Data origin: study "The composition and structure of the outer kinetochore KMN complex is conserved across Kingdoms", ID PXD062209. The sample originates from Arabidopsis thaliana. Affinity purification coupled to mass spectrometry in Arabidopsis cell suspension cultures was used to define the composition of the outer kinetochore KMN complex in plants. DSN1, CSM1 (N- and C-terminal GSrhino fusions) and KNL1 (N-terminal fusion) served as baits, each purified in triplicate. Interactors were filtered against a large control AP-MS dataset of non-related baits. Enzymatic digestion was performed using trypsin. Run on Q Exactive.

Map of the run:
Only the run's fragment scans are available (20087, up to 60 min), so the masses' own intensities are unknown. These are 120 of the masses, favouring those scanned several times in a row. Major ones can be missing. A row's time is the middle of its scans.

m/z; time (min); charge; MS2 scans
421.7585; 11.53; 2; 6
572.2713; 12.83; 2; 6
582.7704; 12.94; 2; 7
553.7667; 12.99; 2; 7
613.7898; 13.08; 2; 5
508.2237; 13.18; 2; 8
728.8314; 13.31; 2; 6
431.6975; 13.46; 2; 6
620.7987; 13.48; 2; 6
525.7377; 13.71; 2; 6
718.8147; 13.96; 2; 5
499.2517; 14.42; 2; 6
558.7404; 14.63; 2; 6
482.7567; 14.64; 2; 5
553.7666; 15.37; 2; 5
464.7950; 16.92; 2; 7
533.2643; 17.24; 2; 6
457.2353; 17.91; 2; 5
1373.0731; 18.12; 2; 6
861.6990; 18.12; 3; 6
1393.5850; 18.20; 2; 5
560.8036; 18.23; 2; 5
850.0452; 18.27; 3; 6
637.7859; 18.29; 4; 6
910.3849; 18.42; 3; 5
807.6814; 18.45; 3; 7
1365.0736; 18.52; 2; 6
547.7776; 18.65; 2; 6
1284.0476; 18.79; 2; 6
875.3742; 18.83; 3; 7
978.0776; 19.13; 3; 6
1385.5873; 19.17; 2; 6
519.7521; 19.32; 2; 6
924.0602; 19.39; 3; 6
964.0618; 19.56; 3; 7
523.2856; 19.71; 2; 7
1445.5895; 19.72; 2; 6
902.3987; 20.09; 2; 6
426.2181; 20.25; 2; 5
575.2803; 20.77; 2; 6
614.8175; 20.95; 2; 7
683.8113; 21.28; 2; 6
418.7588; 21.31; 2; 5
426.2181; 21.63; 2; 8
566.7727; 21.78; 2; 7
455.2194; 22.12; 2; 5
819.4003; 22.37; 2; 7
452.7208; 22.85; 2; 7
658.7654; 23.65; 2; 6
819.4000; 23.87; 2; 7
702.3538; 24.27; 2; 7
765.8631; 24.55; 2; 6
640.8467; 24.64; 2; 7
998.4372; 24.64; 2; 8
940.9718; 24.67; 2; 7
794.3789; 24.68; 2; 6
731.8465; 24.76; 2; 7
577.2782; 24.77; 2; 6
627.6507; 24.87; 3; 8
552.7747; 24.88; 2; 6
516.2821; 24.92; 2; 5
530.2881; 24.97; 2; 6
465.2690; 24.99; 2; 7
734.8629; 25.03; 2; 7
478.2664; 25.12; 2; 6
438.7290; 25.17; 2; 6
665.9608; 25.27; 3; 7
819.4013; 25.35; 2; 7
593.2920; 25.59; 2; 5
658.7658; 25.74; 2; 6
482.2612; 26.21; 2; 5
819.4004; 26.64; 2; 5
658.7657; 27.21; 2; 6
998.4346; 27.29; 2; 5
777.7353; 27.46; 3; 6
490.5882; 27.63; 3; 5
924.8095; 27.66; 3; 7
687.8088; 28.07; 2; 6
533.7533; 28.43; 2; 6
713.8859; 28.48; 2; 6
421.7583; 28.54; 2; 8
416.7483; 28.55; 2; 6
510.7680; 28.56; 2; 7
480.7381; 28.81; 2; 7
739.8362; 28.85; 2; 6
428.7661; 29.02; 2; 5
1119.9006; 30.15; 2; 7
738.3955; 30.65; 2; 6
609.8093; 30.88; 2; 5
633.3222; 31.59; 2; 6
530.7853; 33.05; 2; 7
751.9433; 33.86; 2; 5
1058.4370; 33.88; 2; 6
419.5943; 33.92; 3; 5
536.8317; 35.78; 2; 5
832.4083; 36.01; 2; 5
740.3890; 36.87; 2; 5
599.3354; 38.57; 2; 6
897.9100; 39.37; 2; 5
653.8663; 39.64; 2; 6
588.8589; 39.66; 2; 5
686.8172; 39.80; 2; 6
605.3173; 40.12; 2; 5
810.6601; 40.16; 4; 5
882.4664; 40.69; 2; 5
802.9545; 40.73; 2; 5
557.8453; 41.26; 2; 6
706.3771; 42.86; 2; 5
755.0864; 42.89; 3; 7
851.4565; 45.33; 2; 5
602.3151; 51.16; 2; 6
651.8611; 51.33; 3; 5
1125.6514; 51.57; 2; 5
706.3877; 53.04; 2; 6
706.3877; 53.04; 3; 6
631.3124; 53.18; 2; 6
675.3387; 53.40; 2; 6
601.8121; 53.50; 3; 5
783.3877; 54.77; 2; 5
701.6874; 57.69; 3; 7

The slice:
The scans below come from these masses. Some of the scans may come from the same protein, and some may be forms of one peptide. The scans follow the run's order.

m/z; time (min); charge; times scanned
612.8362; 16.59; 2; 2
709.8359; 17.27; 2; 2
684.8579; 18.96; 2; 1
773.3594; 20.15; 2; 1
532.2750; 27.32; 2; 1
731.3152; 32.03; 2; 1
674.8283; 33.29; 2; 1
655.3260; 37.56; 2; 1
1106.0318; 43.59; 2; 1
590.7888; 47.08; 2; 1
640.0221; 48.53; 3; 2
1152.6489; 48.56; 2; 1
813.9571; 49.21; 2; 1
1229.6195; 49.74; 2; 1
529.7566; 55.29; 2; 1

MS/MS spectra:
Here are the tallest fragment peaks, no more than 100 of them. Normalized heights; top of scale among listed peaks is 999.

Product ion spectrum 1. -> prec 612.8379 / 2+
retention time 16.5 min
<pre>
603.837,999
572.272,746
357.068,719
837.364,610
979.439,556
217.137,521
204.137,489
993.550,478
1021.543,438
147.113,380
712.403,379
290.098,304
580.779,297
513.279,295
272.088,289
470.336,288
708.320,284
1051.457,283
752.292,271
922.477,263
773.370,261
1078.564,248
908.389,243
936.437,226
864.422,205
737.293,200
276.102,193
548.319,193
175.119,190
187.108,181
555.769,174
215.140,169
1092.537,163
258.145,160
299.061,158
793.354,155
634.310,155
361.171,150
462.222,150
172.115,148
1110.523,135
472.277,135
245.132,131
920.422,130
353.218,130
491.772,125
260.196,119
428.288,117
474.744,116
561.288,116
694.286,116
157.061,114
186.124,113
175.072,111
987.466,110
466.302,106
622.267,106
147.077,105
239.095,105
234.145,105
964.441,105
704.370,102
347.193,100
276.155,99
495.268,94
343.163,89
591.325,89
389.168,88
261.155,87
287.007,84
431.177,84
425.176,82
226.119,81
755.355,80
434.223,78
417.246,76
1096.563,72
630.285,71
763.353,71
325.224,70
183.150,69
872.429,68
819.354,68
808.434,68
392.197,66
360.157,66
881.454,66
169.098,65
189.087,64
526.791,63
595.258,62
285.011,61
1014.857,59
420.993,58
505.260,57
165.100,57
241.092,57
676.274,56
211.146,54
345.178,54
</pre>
Fragment ions: y1 +K (147.11); y2 +G (204.14); y5 +GGV (417.25); y8 +PPT (712.40); y10++ +NR (491.77); y11++ +L (548.32); b4 (513.28); b7 +PPT (808.43); b9 +GG (922.48); b10 +V (1021.54); b11 +G (1078.56); y2-H2O (186.12); y2-NH3 (187.11); b4-H2O (495.27); a2 (215.14); a10 (993.55); parent-H2O++ (603.84)
What it could be:
1. ELNRPPTGGVGK 99%
Protein: Nucleolar complex-associated protein 2 (NOC2, Q9ZPV5)
Likely co-fragmented peptide: SSDVEM(ox)VDAEK (2+, m/z 613.27): b2 (175.07); y2 (276.16); b3 (290.10); y3 (347.19); b4 (389.17); y4 (462.22); y5 (561.29); y6 (708.32); y7 (837.36); y8 (936.44); y9 (1051.46)

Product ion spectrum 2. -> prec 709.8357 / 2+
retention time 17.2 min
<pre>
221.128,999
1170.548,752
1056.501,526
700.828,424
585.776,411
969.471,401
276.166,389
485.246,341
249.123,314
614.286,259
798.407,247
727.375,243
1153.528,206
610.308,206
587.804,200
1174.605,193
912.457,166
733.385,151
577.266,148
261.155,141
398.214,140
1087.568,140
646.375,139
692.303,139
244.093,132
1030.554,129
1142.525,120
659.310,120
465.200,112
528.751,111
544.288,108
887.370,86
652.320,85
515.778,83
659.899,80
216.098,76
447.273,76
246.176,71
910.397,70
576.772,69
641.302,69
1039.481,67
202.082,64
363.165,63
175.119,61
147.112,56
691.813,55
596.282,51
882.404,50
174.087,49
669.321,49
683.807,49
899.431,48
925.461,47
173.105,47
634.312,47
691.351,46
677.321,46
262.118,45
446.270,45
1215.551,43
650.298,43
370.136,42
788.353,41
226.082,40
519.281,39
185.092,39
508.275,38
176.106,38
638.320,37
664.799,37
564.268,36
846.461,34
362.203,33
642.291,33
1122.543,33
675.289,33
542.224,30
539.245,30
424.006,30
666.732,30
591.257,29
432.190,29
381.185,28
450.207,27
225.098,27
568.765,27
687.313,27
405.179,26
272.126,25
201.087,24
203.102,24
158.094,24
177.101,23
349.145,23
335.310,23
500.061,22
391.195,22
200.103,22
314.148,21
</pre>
Fragment ions: y1 +K (147.11); y2 +N (261.16); y3 +H (398.21); y4 +S (485.25); y5 +E (614.29); y6 +L (727.38); y7 +A (798.41); y8 +N (912.46); y9 +G (969.47); y10 +S (1056.50); y10++ (528.75); y11 +N (1170.55); y11++ (585.78); y12++ +F (659.31); b2 +TF (249.12); b3 +N (363.17); b7 (692.30); y3-NH3 (381.19); y5-H2O (596.28); y7-NH3++ (391.20); y10-NH3 (1039.48); y11-NH3 (1153.53); y11-H2O++ (576.77); y11-NH3++ (577.27); b4-H2O (432.19); b8-NH3 (788.35); a2 (221.13); parent-H2O++ (700.83); internal-NS-CO (174.09); internal-NS (202.08); internal-SH (225.10); internal-FN (262.12)
What it could be:
1. TFNSGNALESHNK 99%
Protein: Histone deacetylase HDT1 (HDT1, Q9FVE6)
Likely co-fragmented peptide: NESGPSIVDKDTR (2+, m/z 709.35): y1 (175.12); b2 (244.09); y2 (276.17); y5 (634.31); y6 (733.39); y7 (846.46); y9 (1030.55); y10 (1087.57); b11 (1142.53); y11 (1174.61)

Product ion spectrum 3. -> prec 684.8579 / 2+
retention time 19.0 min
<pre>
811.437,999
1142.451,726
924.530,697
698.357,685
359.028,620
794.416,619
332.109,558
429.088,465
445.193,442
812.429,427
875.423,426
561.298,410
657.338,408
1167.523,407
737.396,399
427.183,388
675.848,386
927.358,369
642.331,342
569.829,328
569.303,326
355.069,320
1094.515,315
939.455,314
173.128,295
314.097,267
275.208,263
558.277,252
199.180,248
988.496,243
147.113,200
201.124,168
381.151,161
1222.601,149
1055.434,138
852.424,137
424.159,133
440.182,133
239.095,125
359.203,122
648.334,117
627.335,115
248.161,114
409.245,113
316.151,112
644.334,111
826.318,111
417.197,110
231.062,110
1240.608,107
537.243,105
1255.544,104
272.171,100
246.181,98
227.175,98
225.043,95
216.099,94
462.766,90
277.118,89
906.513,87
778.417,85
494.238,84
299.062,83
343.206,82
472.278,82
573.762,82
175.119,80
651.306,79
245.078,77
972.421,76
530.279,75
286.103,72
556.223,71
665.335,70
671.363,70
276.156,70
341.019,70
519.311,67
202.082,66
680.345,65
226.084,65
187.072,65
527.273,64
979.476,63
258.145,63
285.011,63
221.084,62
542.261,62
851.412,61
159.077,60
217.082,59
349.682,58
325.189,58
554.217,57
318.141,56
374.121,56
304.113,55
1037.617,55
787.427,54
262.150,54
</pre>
Fragment ions: y1 +K (147.11); y2 +K (275.21); y6 (561.30); y7 +H (698.36); y7++ (349.68); y8 +L (811.44); y9 +I (924.53); y9++ (462.77); y10 +I (1037.62); y10++ (519.31); y11++ +T (569.83); y12++ +D (627.34); b2 +DD (231.06); b3 +T (332.11); b4 +I (445.19); b5 +I (558.28); b6 +L (671.36); b10 (979.48); b11 +D (1094.52); b12 +K (1222.60); y7-H2O (680.35); y8-NH3 (794.42); y9-H2O (906.51); b3-H2O (314.10); b4-H2O (427.18); a3 (304.11); a4 (417.20); a5 (530.28); parent-H2O++ (675.85); internal-II-CO (199.18); internal-DT (217.08); internal-II (227.18)
What it could be:
1. DDTIILHGGGDKK 99%
Protein: Chaperonin CPN60-like 2, mitochondrial (At3g13860, Q93ZM7)
Likely co-fragmented peptide: GGSLQNPSPTAPSR (2+, m/z 684.85): y1 (175.12); b3 (202.08); y2 (262.15); y3 (359.20); y8 (812.43); b10 (939.46)

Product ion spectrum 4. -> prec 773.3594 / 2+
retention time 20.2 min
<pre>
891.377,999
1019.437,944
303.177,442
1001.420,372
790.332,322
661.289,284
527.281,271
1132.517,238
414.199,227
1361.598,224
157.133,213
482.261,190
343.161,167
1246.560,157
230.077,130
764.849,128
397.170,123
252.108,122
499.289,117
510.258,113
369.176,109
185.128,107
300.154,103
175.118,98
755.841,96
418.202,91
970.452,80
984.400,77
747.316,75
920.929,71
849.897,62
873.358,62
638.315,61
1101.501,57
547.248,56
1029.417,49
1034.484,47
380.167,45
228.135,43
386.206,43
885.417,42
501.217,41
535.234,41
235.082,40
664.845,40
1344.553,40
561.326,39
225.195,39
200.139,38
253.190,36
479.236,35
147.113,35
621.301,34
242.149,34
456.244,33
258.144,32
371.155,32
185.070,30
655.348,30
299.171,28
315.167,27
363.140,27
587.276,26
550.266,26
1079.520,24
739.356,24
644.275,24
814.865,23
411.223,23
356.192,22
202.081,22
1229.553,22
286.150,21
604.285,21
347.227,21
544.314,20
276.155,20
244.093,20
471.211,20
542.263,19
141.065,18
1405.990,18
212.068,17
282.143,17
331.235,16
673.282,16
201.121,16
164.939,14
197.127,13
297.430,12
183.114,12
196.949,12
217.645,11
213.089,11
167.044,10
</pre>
Fragment ions: y1 +R (175.12); y2 +Q (303.18); y3 +D (418.20); y4 +E (547.25); y5 +N (661.29); y6 +E (790.33); y7 +T (891.38); y8 +Q (1019.44); y9 +L (1132.52); y10 +N (1246.56); y11 +D (1361.60); b2 +AL (185.13); b3 +D (300.15); b4 +N (414.20); b5 +L (527.28); b6 +Q (655.35); b8 +TE (885.42); y2-NH3 (286.15); y7-H2O (873.36); y8-H2O (1001.42); y8-H2O++ (501.22); y10-NH3 (1229.55); y11-NH3 (1344.55); b3-H2O (282.14); b4-NH3 (397.17); b5-NH3 (510.26); b6-NH3 (638.32); b7-NH3 (739.36); a2 (157.13); a4 (386.21); a5 (499.29); parent-NH3++ (764.85); internal-NL-CO (200.14); internal-DN-CO (202.08); internal-NL (228.14); internal-DN (230.08); internal-LQ (242.15); internal-EN (244.09); internal-LDN (343.16); internal-NLQ (356.19); internal-LDNL (456.24)
What it could be:
1. ALDNLQTENEDQR 99%
Protein: Chaperonin CPN60-like 2, mitochondrial (At3g13860, Q93ZM7)

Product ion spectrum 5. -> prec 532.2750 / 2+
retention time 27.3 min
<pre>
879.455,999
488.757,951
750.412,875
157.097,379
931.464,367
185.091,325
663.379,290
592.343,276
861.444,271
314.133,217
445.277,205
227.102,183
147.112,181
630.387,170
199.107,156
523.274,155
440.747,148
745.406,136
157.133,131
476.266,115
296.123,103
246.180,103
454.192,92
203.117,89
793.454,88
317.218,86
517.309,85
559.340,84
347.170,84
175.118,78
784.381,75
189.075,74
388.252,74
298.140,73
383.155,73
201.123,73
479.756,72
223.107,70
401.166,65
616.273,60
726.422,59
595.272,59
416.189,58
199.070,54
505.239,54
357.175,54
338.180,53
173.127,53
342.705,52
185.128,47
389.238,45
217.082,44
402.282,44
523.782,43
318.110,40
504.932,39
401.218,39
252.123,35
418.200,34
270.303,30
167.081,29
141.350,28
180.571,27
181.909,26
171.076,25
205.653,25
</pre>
Fragment ions: y1 +K (147.11); y2 +V (246.18); y3 +A (317.22); y4 +A (388.25); y5 +G (445.28); y6 +F (592.34); y7 +A (663.38); y8 +S (750.41); y9 +E (879.46); y10++ +P (488.76); b2 +SP (185.09); b3 +E (314.13); b4 +S (401.17); y9-H2O (861.44); y10-H2O++ (479.76); b2-H2O (167.08); b3-H2O (296.12); b4-H2O (383.16); b5-H2O (454.19); a2 (157.10); internal-ES-H2O (199.07); internal-PE-CO (199.11); internal-ES (217.08); internal-PE (227.10); internal-AFGA (347.17)
What it could be:
1. SPESAFGAAVK 99%
Protein: Protein transport protein SEC24 B (SEC24B, Q9M291)
Likely co-fragmented peptide: LASYLDKVR (2+, m/z 532.81): y1 (175.12); b2 (185.13); y3 (402.28); y4 (517.31); y5 (630.39); y6 (793.45)

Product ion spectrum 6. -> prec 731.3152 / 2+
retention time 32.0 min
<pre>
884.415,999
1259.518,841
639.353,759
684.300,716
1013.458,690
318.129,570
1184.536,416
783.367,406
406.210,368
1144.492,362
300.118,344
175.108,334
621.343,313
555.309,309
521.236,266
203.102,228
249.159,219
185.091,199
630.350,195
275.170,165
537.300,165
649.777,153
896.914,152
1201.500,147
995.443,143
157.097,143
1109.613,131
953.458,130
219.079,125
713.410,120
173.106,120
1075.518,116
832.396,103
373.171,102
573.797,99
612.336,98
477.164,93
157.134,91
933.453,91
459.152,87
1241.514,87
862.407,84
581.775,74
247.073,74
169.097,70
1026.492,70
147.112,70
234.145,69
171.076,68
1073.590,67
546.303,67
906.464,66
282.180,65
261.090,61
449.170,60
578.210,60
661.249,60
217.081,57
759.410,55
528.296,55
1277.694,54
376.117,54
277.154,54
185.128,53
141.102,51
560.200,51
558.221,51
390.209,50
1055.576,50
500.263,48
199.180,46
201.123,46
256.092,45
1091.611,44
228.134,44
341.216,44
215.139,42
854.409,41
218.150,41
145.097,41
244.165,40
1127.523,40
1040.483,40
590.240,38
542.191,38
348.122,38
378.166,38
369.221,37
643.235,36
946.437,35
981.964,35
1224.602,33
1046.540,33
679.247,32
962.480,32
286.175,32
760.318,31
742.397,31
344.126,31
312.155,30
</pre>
Fragment ions: y1 +K (147.11); y2 +A (218.15); y3 +G (275.17); y4 +M (406.21); y5 +D (521.24); y6 +Y (684.30); y7 +V (783.37); y8 +T (884.42); y9 +E (1013.46); y10 +M (1144.49); y11 +D (1259.52); b2 +TT (203.10); b3 +D (318.13); b4 +M (449.17); b5 +E (578.21); y2-NH3 (201.12); y9-H2O (995.44); y11-H2O (1241.51); b2-H2O (185.09); b3-H2O (300.12); b5-H2O (560.20); b6-H2O (661.25); b7-H2O (760.32); a2 (175.11); internal-TD (217.08); internal-DM-CO (219.08); internal-DM (247.07); internal-ME (261.09); internal-TDM (348.12); internal-DME (376.12); internal-VYD (378.17); internal-TDME (477.16)
What it could be:
1. TTDMETVYDMGAK 99%
Protein: RuvB-like helicase (AN1_LOCUS27104, A0A654GEZ2)

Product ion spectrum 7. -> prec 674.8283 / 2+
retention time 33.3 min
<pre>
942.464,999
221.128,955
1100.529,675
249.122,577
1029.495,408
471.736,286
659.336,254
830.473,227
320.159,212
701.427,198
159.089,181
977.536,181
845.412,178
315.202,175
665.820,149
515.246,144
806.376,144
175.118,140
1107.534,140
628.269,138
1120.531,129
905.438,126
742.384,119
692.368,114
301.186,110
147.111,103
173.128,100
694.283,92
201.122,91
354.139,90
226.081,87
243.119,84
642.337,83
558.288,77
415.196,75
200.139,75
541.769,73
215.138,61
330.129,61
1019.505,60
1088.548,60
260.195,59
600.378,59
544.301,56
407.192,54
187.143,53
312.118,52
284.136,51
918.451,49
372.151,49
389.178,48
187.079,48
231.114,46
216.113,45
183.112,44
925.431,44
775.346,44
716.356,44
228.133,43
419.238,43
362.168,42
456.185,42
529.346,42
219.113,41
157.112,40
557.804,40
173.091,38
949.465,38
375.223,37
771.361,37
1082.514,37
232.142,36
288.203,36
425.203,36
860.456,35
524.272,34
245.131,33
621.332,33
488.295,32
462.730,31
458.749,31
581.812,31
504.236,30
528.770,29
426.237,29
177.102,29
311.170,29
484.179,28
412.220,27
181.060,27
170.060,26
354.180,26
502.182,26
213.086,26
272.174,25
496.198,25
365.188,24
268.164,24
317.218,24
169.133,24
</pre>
Fragment ions: y1 +K (147.11); y3 +PA (315.20); y5 +NE (558.29); y6 +T (659.34); y7 +W (845.41); y8 +P (942.46); y8++ (471.74); y9 +S (1029.50); y9++ (515.25); y10 +A (1100.53); b2 +TF (249.12); b3 +A (320.16); b4 +S (407.19); y2-H2O (200.14); y2-NH3 (201.12); y4-H2O (426.24); y8-NH3 (925.43); y8-H2O++ (462.73); y10-H2O (1082.51); y10-H2O++ (541.77); b2-H2O (231.11); b4-H2O (389.18); a2 (221.13); parent-H2O++ (665.82); internal-FA (219.11); internal-PW (284.14); internal-PWTNE (628.27); immonium W (159.09)
What it could be:
1. TFASPWTNEPAK 99%
Protein: Probable NOT transcription complex subunit VIP2 (VIP2, Q9FPW4)
Likely co-fragmented peptide: GAISDNVATTPFR (2+, m/z 674.85): y1 (175.12); y3 (419.24); y5 (621.33); y6 (692.37); y10 (1107.53)

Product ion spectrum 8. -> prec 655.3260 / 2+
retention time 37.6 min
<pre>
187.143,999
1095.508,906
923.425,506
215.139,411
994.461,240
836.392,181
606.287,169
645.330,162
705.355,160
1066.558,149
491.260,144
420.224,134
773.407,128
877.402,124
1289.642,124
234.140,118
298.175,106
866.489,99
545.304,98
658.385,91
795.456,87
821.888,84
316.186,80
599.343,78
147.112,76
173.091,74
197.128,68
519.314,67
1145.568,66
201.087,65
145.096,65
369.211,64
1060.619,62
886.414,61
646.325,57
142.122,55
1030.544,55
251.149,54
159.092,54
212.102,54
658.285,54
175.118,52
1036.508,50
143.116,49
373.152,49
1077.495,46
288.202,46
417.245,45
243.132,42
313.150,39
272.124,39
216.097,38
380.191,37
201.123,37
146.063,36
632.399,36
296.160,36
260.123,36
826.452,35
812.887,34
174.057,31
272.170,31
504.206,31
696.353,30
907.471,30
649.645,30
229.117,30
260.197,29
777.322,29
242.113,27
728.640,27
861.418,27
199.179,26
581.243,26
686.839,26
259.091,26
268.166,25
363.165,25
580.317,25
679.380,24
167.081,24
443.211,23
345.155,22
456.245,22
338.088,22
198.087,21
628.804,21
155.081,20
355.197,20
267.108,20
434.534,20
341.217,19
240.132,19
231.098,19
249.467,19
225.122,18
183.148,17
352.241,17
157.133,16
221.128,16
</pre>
Fragment ions: y1 +K (147.11); y2 +S (234.14); y3 +W (420.22); y4 +A (491.26); y5 +D (606.29); y6 +V (705.36); y7 +M (836.39); y8 +S (923.43); y9 +A (994.46); y10 +T (1095.51); b2 +TI (215.14); b3 +T (316.19); y10-H2O (1077.50); b2-H2O (197.13); b3-H2O (298.18); b4-H2O (369.21); b5-H2O (456.25); a2 (187.14); parent-H2O++ (646.33); internal-TA-CO (145.10); internal-TA-H2O (155.08); internal-TA (173.09); internal-TAS-H2O (242.11); internal-TAS (260.12); internal-AWS (345.16); internal-DAW (373.15); immonium W (159.09)
What it could be:
1. TITASMVDAWSK 99%
Protein: Nucleolar complex-associated protein 2 (NOC2, Q9ZPV5)

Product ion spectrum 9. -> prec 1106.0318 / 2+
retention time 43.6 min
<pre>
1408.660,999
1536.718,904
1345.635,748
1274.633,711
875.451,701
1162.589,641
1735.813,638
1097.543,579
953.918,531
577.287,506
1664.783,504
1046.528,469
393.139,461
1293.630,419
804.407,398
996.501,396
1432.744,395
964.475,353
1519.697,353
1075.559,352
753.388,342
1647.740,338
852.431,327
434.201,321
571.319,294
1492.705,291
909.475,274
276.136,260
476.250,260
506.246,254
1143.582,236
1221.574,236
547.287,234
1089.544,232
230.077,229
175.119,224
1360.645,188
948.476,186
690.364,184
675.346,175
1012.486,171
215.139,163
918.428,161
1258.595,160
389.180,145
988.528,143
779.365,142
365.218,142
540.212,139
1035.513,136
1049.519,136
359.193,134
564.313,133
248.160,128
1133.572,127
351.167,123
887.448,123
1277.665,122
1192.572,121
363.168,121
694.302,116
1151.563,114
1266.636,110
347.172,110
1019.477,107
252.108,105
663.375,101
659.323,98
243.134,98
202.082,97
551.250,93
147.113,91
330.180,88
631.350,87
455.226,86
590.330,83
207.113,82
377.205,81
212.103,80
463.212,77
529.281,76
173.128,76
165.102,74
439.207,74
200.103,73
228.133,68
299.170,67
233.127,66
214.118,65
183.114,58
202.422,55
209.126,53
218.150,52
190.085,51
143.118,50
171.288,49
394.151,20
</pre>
Fragment ions: y1 +K (147.11); y2 +T (248.16); y3 +E (377.21); y4 +E (506.25); y5 +A (577.29); y6 +L (690.36); y7 +N (804.41); y8 +A (875.45); y9 +I (988.53); y10 +S (1075.56); y11 +S (1162.59); y12 +M (1293.63); y13 +D (1408.66); y14 +Q (1536.72); y15 +Q (1664.78); y16 +A (1735.81); b4 (476.25); b5 +A (547.29); b6 +Q (675.35); b8 +QD (918.43); y3-H2O (359.19); y14-NH3 (1519.70); y15-NH3 (1647.74); b2-H2O (183.11); b3-H2O (330.18); b5-H2O (529.28); a2 (173.13); internal-QA (200.10); internal-NL (228.13); internal-FQ (276.14); internal-IAN (299.17); internal-FQA (347.17); internal-SFQ (363.17); internal-SFQA (434.20)
What it could be:
1. ISFQAQQDMSSIANLAEETK 99%
Protein: Probable ADP-ribosylation factor GTPase-activating protein AGD9 (AGD9, Q9FIQ0)

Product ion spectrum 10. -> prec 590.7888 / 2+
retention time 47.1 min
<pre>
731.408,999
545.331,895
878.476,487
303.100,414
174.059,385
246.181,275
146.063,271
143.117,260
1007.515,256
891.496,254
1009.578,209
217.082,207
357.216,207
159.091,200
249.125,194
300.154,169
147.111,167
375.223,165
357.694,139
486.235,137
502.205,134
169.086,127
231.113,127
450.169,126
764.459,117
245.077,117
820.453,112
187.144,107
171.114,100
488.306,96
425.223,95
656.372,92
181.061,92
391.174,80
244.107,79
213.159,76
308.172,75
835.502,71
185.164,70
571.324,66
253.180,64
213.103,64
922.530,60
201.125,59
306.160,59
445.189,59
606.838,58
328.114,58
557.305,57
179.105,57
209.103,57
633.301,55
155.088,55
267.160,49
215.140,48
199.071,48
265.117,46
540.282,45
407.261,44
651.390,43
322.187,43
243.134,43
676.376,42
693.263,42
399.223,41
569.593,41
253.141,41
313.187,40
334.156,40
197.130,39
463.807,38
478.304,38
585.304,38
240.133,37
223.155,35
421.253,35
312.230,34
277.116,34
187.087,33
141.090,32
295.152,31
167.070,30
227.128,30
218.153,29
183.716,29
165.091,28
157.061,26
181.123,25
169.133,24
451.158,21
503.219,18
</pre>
Fragment ions: y1 +K (147.11); y2 +V (246.18); y3 +E (375.22); y4 +I (488.31); y5 +G (545.33); y6 +W (731.41); y7 +F (878.48); y8 +E (1007.52); b1 +(ac)-M (174.06); b2 +E (303.10); b3 +F (450.17); b5 +WG (693.26); y3-H2O (357.22); y6-NH3++ (357.69); a1 (146.06); internal-GI-CO (143.12); internal-GI (171.11); internal-IE-CO (215.14); internal-IE (243.13); internal-WG (244.11); internal-EF-CO (249.13); internal-EF (277.12); internal-GIE (300.15); internal-FW-CO (306.16); internal-FW (334.16); internal-FWG (391.17); internal-GIEV (399.22); internal-WGIE (486.24); immonium W (159.09)
What it could be:
1. (ac)-MEFWGIEVK 99%
Protein: Histone deacetylase HDT1 (HDT1, Q9FVE6)

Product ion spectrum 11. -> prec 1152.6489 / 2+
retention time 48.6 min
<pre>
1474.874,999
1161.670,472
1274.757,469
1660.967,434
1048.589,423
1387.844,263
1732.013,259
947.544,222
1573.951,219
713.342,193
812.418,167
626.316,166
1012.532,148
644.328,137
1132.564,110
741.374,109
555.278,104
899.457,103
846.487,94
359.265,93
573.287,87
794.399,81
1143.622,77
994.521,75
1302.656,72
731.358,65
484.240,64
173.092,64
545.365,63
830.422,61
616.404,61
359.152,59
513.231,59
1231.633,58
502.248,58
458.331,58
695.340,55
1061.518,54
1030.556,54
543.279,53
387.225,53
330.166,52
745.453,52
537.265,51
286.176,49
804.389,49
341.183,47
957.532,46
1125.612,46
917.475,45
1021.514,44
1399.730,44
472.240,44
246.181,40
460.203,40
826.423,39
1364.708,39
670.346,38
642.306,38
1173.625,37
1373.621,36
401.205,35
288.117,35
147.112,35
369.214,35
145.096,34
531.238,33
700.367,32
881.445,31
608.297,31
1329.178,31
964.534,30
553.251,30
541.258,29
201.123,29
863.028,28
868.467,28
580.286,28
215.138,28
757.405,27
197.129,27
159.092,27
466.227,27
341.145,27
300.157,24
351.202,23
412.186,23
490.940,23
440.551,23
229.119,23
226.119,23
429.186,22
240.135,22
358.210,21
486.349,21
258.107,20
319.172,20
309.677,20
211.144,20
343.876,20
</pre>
Fragment ions: y1 +K (147.11); y2 +V (246.18); y3 +L (359.27); y4 +V (458.33); y5 +S (545.37); y6 +A (616.40); y7 +E (745.45); y8 +T (846.49); y9 +T (947.54); y10 +T (1048.59); y11 +L (1161.67); y12 +L (1274.76); y13 +L (1387.84); y14 +S (1474.87); y15 +V (1573.95); y16 +S (1660.97); y17 +A (1732.01); b2 +TA (173.09); b3 +L (286.18); b4 +T (387.23); b5 +D (502.25); b6 +A (573.29); b7 +A (644.33); b8 +S (731.36); b9 +V (830.42); b11 +SL (1030.56); b12 +L (1143.62); b4-H2O (369.21); b5-H2O (484.24); b6-H2O (555.28); b7-H2O (626.32); b8-H2O (713.34); b9-H2O (812.42); b10-H2O (899.46); b11-H2O (1012.53); b12-H2O (1125.61); a2 (145.10); internal-LT-H2O (197.13); internal-SL (201.12); internal-LT (215.14); internal-DAA (258.11); internal-TDA (288.12); internal-LTD (330.17); internal-ALTD (401.21)
What it could be:
1. TALTDAASVSLLLTTTEASVLVK 99%
Protein: Chaperonin CPN60-like 2, mitochondrial (At3g13860, Q93ZM7)

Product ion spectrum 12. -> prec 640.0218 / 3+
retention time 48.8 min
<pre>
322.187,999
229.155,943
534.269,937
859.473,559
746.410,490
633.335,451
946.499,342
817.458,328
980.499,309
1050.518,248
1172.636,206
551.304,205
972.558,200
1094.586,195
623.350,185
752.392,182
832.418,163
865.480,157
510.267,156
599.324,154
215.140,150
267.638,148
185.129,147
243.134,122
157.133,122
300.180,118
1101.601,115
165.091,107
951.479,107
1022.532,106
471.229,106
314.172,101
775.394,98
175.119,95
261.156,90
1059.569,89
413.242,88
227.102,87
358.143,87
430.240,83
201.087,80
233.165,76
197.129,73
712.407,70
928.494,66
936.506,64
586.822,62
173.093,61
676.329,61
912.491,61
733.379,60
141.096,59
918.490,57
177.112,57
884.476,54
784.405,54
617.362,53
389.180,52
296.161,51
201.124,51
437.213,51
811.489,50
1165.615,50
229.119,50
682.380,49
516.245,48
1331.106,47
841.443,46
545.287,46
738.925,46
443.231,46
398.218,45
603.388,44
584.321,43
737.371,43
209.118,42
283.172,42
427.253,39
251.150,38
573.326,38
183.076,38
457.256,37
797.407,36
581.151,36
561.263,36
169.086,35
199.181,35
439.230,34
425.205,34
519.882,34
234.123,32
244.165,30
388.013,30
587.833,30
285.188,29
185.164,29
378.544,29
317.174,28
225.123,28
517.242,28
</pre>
Fragment ions: y1 +R (175.12); y2 +F (322.19); y3 +D (437.21); y4 +P (534.27); y4++ (267.64); y5 +V (633.34); y5++ (317.17); y7 +AL (817.46); y8 +E (946.50); b2 +FL (261.16); b7 (859.47); b7++ (430.24); b8 +I (972.56); b9 +E (1101.60); b9++ (551.30); b10 +A (1172.64); b10++ (586.82); y4-NH3 (517.24); y8-H2O (928.49); a2 (233.17); internal-EA-CO (173.09); internal-EA-H2O (183.08); internal-VP (197.13); internal-EA (201.09); internal-IE-CO (215.14); internal-IE-H2O (225.12); internal-PE (227.10); internal-IE (243.13); internal-IEA-H2O (296.16); internal-IEA (314.17); internal-PEM (358.14); internal-LIEA (427.25); internal-PEML (471.23)
What it could be:
1. FLKPEMLIEALVPDFR 99%
Protein: Lipoyl synthase, mitochondrial (LIP1, Q9ZWT1)
Likely co-fragmented peptide: LALDLEIATYR (2+, m/z 639.36): b2 (185.13); b4 (413.24); y3 (439.23); y4 (510.27); y5 (623.35); y6 (752.39); y7 (865.48); y8 (980.50)

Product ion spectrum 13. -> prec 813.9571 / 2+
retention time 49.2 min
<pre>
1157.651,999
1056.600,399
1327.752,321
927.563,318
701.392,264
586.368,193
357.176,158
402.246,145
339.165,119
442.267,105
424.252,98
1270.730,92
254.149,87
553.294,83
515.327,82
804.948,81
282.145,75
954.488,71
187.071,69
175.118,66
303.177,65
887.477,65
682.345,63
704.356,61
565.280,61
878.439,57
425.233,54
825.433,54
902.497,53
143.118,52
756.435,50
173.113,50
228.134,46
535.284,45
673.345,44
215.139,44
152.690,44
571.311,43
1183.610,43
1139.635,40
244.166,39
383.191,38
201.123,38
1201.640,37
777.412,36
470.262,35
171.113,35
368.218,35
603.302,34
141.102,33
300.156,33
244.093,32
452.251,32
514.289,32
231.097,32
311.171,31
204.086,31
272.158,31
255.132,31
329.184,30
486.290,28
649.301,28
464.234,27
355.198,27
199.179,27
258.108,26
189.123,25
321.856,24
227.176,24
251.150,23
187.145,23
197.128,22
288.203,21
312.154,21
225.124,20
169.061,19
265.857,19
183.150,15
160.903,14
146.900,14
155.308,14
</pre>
Fragment ions: y1 +R (175.12); y2 +Q (303.18); y3 +V (402.25); y4 +I (515.33); y5 +A (586.37); y6 +D (701.39); y8 +IL (927.56); y9 +E (1056.60); y10 +T (1157.65); y11 +I (1270.73); y12 +G (1327.75); b2 +EG (187.07); b3 +I (300.16); b4 +G (357.18); b5 +I (470.26); b6 +T (571.31); y10-H2O (1139.64); b2-H2O (169.06); b3-H2O (282.15); b4-H2O (339.17); b5-H2O (452.25); b6-H2O (553.29); b7-H2O (682.35); a3 (272.16); a4 (329.18); a5 (442.27); parent-H2O++ (804.95); internal-GI-CO (143.12); internal-GI (171.11); internal-IT-CO (187.15); internal-IT-H2O (197.13); internal-IL-CO (199.18); internal-IT (215.14); internal-IL (227.18); internal-VQ (228.13); internal-TE (231.10)
What it could be:
1. EGIGITEILDAIVQR 99%
Protein: Translation factor GUF1 homolog, chloroplastic (At5g08650, Q9FNM5)

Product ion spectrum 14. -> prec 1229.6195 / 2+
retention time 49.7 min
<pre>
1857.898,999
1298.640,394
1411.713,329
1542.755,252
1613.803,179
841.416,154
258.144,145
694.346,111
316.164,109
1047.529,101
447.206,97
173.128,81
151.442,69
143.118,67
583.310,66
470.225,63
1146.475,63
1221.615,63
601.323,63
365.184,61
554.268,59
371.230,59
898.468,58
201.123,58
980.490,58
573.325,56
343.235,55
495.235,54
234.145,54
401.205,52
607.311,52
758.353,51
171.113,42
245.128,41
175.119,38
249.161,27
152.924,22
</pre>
Fragment ions: y2 +SK (234.15); y3 +M (365.18); y5 +LE (607.31); y6 +S (694.35); y7 +F (841.42); y12 (1298.64); y13 +I (1411.71); y14 +M (1542.76); y15 +A (1613.80); y17 +PF (1857.90); b2 +SL (201.12); b3 +G (258.14); b4 +L (371.23); b6 +ET (601.32); b10 (1047.53); b6-H2O (583.31); b9-H2O (898.47); a2 (173.13); a4 (343.24); a6 (573.33); internal-LG-CO (143.12); internal-LG (171.11); internal-PF (245.13); internal-PFA (316.16); internal-GLET (401.21); internal-PFAM (447.21)
What it could be:
1. SLGLETPFAMIAGSEIFSLEMSK 99%
Protein: RuvB-like helicase (AN1_LOCUS27104, A0A654GEZ2)

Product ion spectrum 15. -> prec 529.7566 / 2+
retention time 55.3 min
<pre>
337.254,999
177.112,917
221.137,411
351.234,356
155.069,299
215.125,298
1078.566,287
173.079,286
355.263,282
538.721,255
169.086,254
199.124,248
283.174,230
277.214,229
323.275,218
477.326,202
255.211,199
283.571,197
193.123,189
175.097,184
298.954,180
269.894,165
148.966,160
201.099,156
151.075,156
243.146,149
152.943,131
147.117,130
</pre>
Fragment ions: nothing assigned
What it could be: no peptide assigned

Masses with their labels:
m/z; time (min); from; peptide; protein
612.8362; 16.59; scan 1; ELNRPPTGGVGK; NOC2
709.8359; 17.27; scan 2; TFNSGNALESHNK; HDT1
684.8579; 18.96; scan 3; DDTIILHGGGDKK; At3g13860
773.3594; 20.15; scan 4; ALDNLQTENEDQR; At3g13860
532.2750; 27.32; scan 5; SPESAFGAAVK; SEC24B
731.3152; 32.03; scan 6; TTDMETVYDMGAK; RuvB-like helicase (A0A654GEZ2)
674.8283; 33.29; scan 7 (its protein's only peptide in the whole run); TFASPWTNEPAK; VIP2 (rests on one peptide)
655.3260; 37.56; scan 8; TITASMVDAWSK; NOC2
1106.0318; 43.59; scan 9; ISFQAQQDMSSIANLAEETK; AGD9
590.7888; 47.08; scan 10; (ac)-MEFWGIEVK; HDT1
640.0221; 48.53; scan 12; FLKPEMLIEALVPDFR; LIP1
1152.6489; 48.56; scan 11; TALTDAASVSLLLTTTEASVLVK; At3g13860
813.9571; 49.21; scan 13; EGIGITEILDAIVQR; At5g08650
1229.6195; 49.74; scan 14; SLGLETPFAMIAGSEIFSLEMSK; RuvB-like helicase (A0A654GEZ2)
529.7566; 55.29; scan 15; unassigned; -

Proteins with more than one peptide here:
- Scans 1 and 8: 2 peptides of Nucleolar complex-associated protein 2 (NOC2, Q9ZPV5). These scans cover residues 129-140 and 469-480 of its 764 residues.
- Scans 2 and 10: 2 peptides of Histone deacetylase HDT1 (HDT1, Q9FVE6). These scans cover residues 1-9 and 226-238 of its 245 residues.
- Scans 3, 4 and 11: 3 peptides of Chaperonin CPN60-like 2, mitochondrial (At3g13860, Q93ZM7). These scans cover residues 358-370, 455-467 and 533-555 of its 572 residues.
- Scans 6 and 14: 2 peptides of RuvB-like helicase (AN1_LOCUS27104, A0A654GEZ2). These scans cover residues 89-111 and 162-174 of its 469 residues.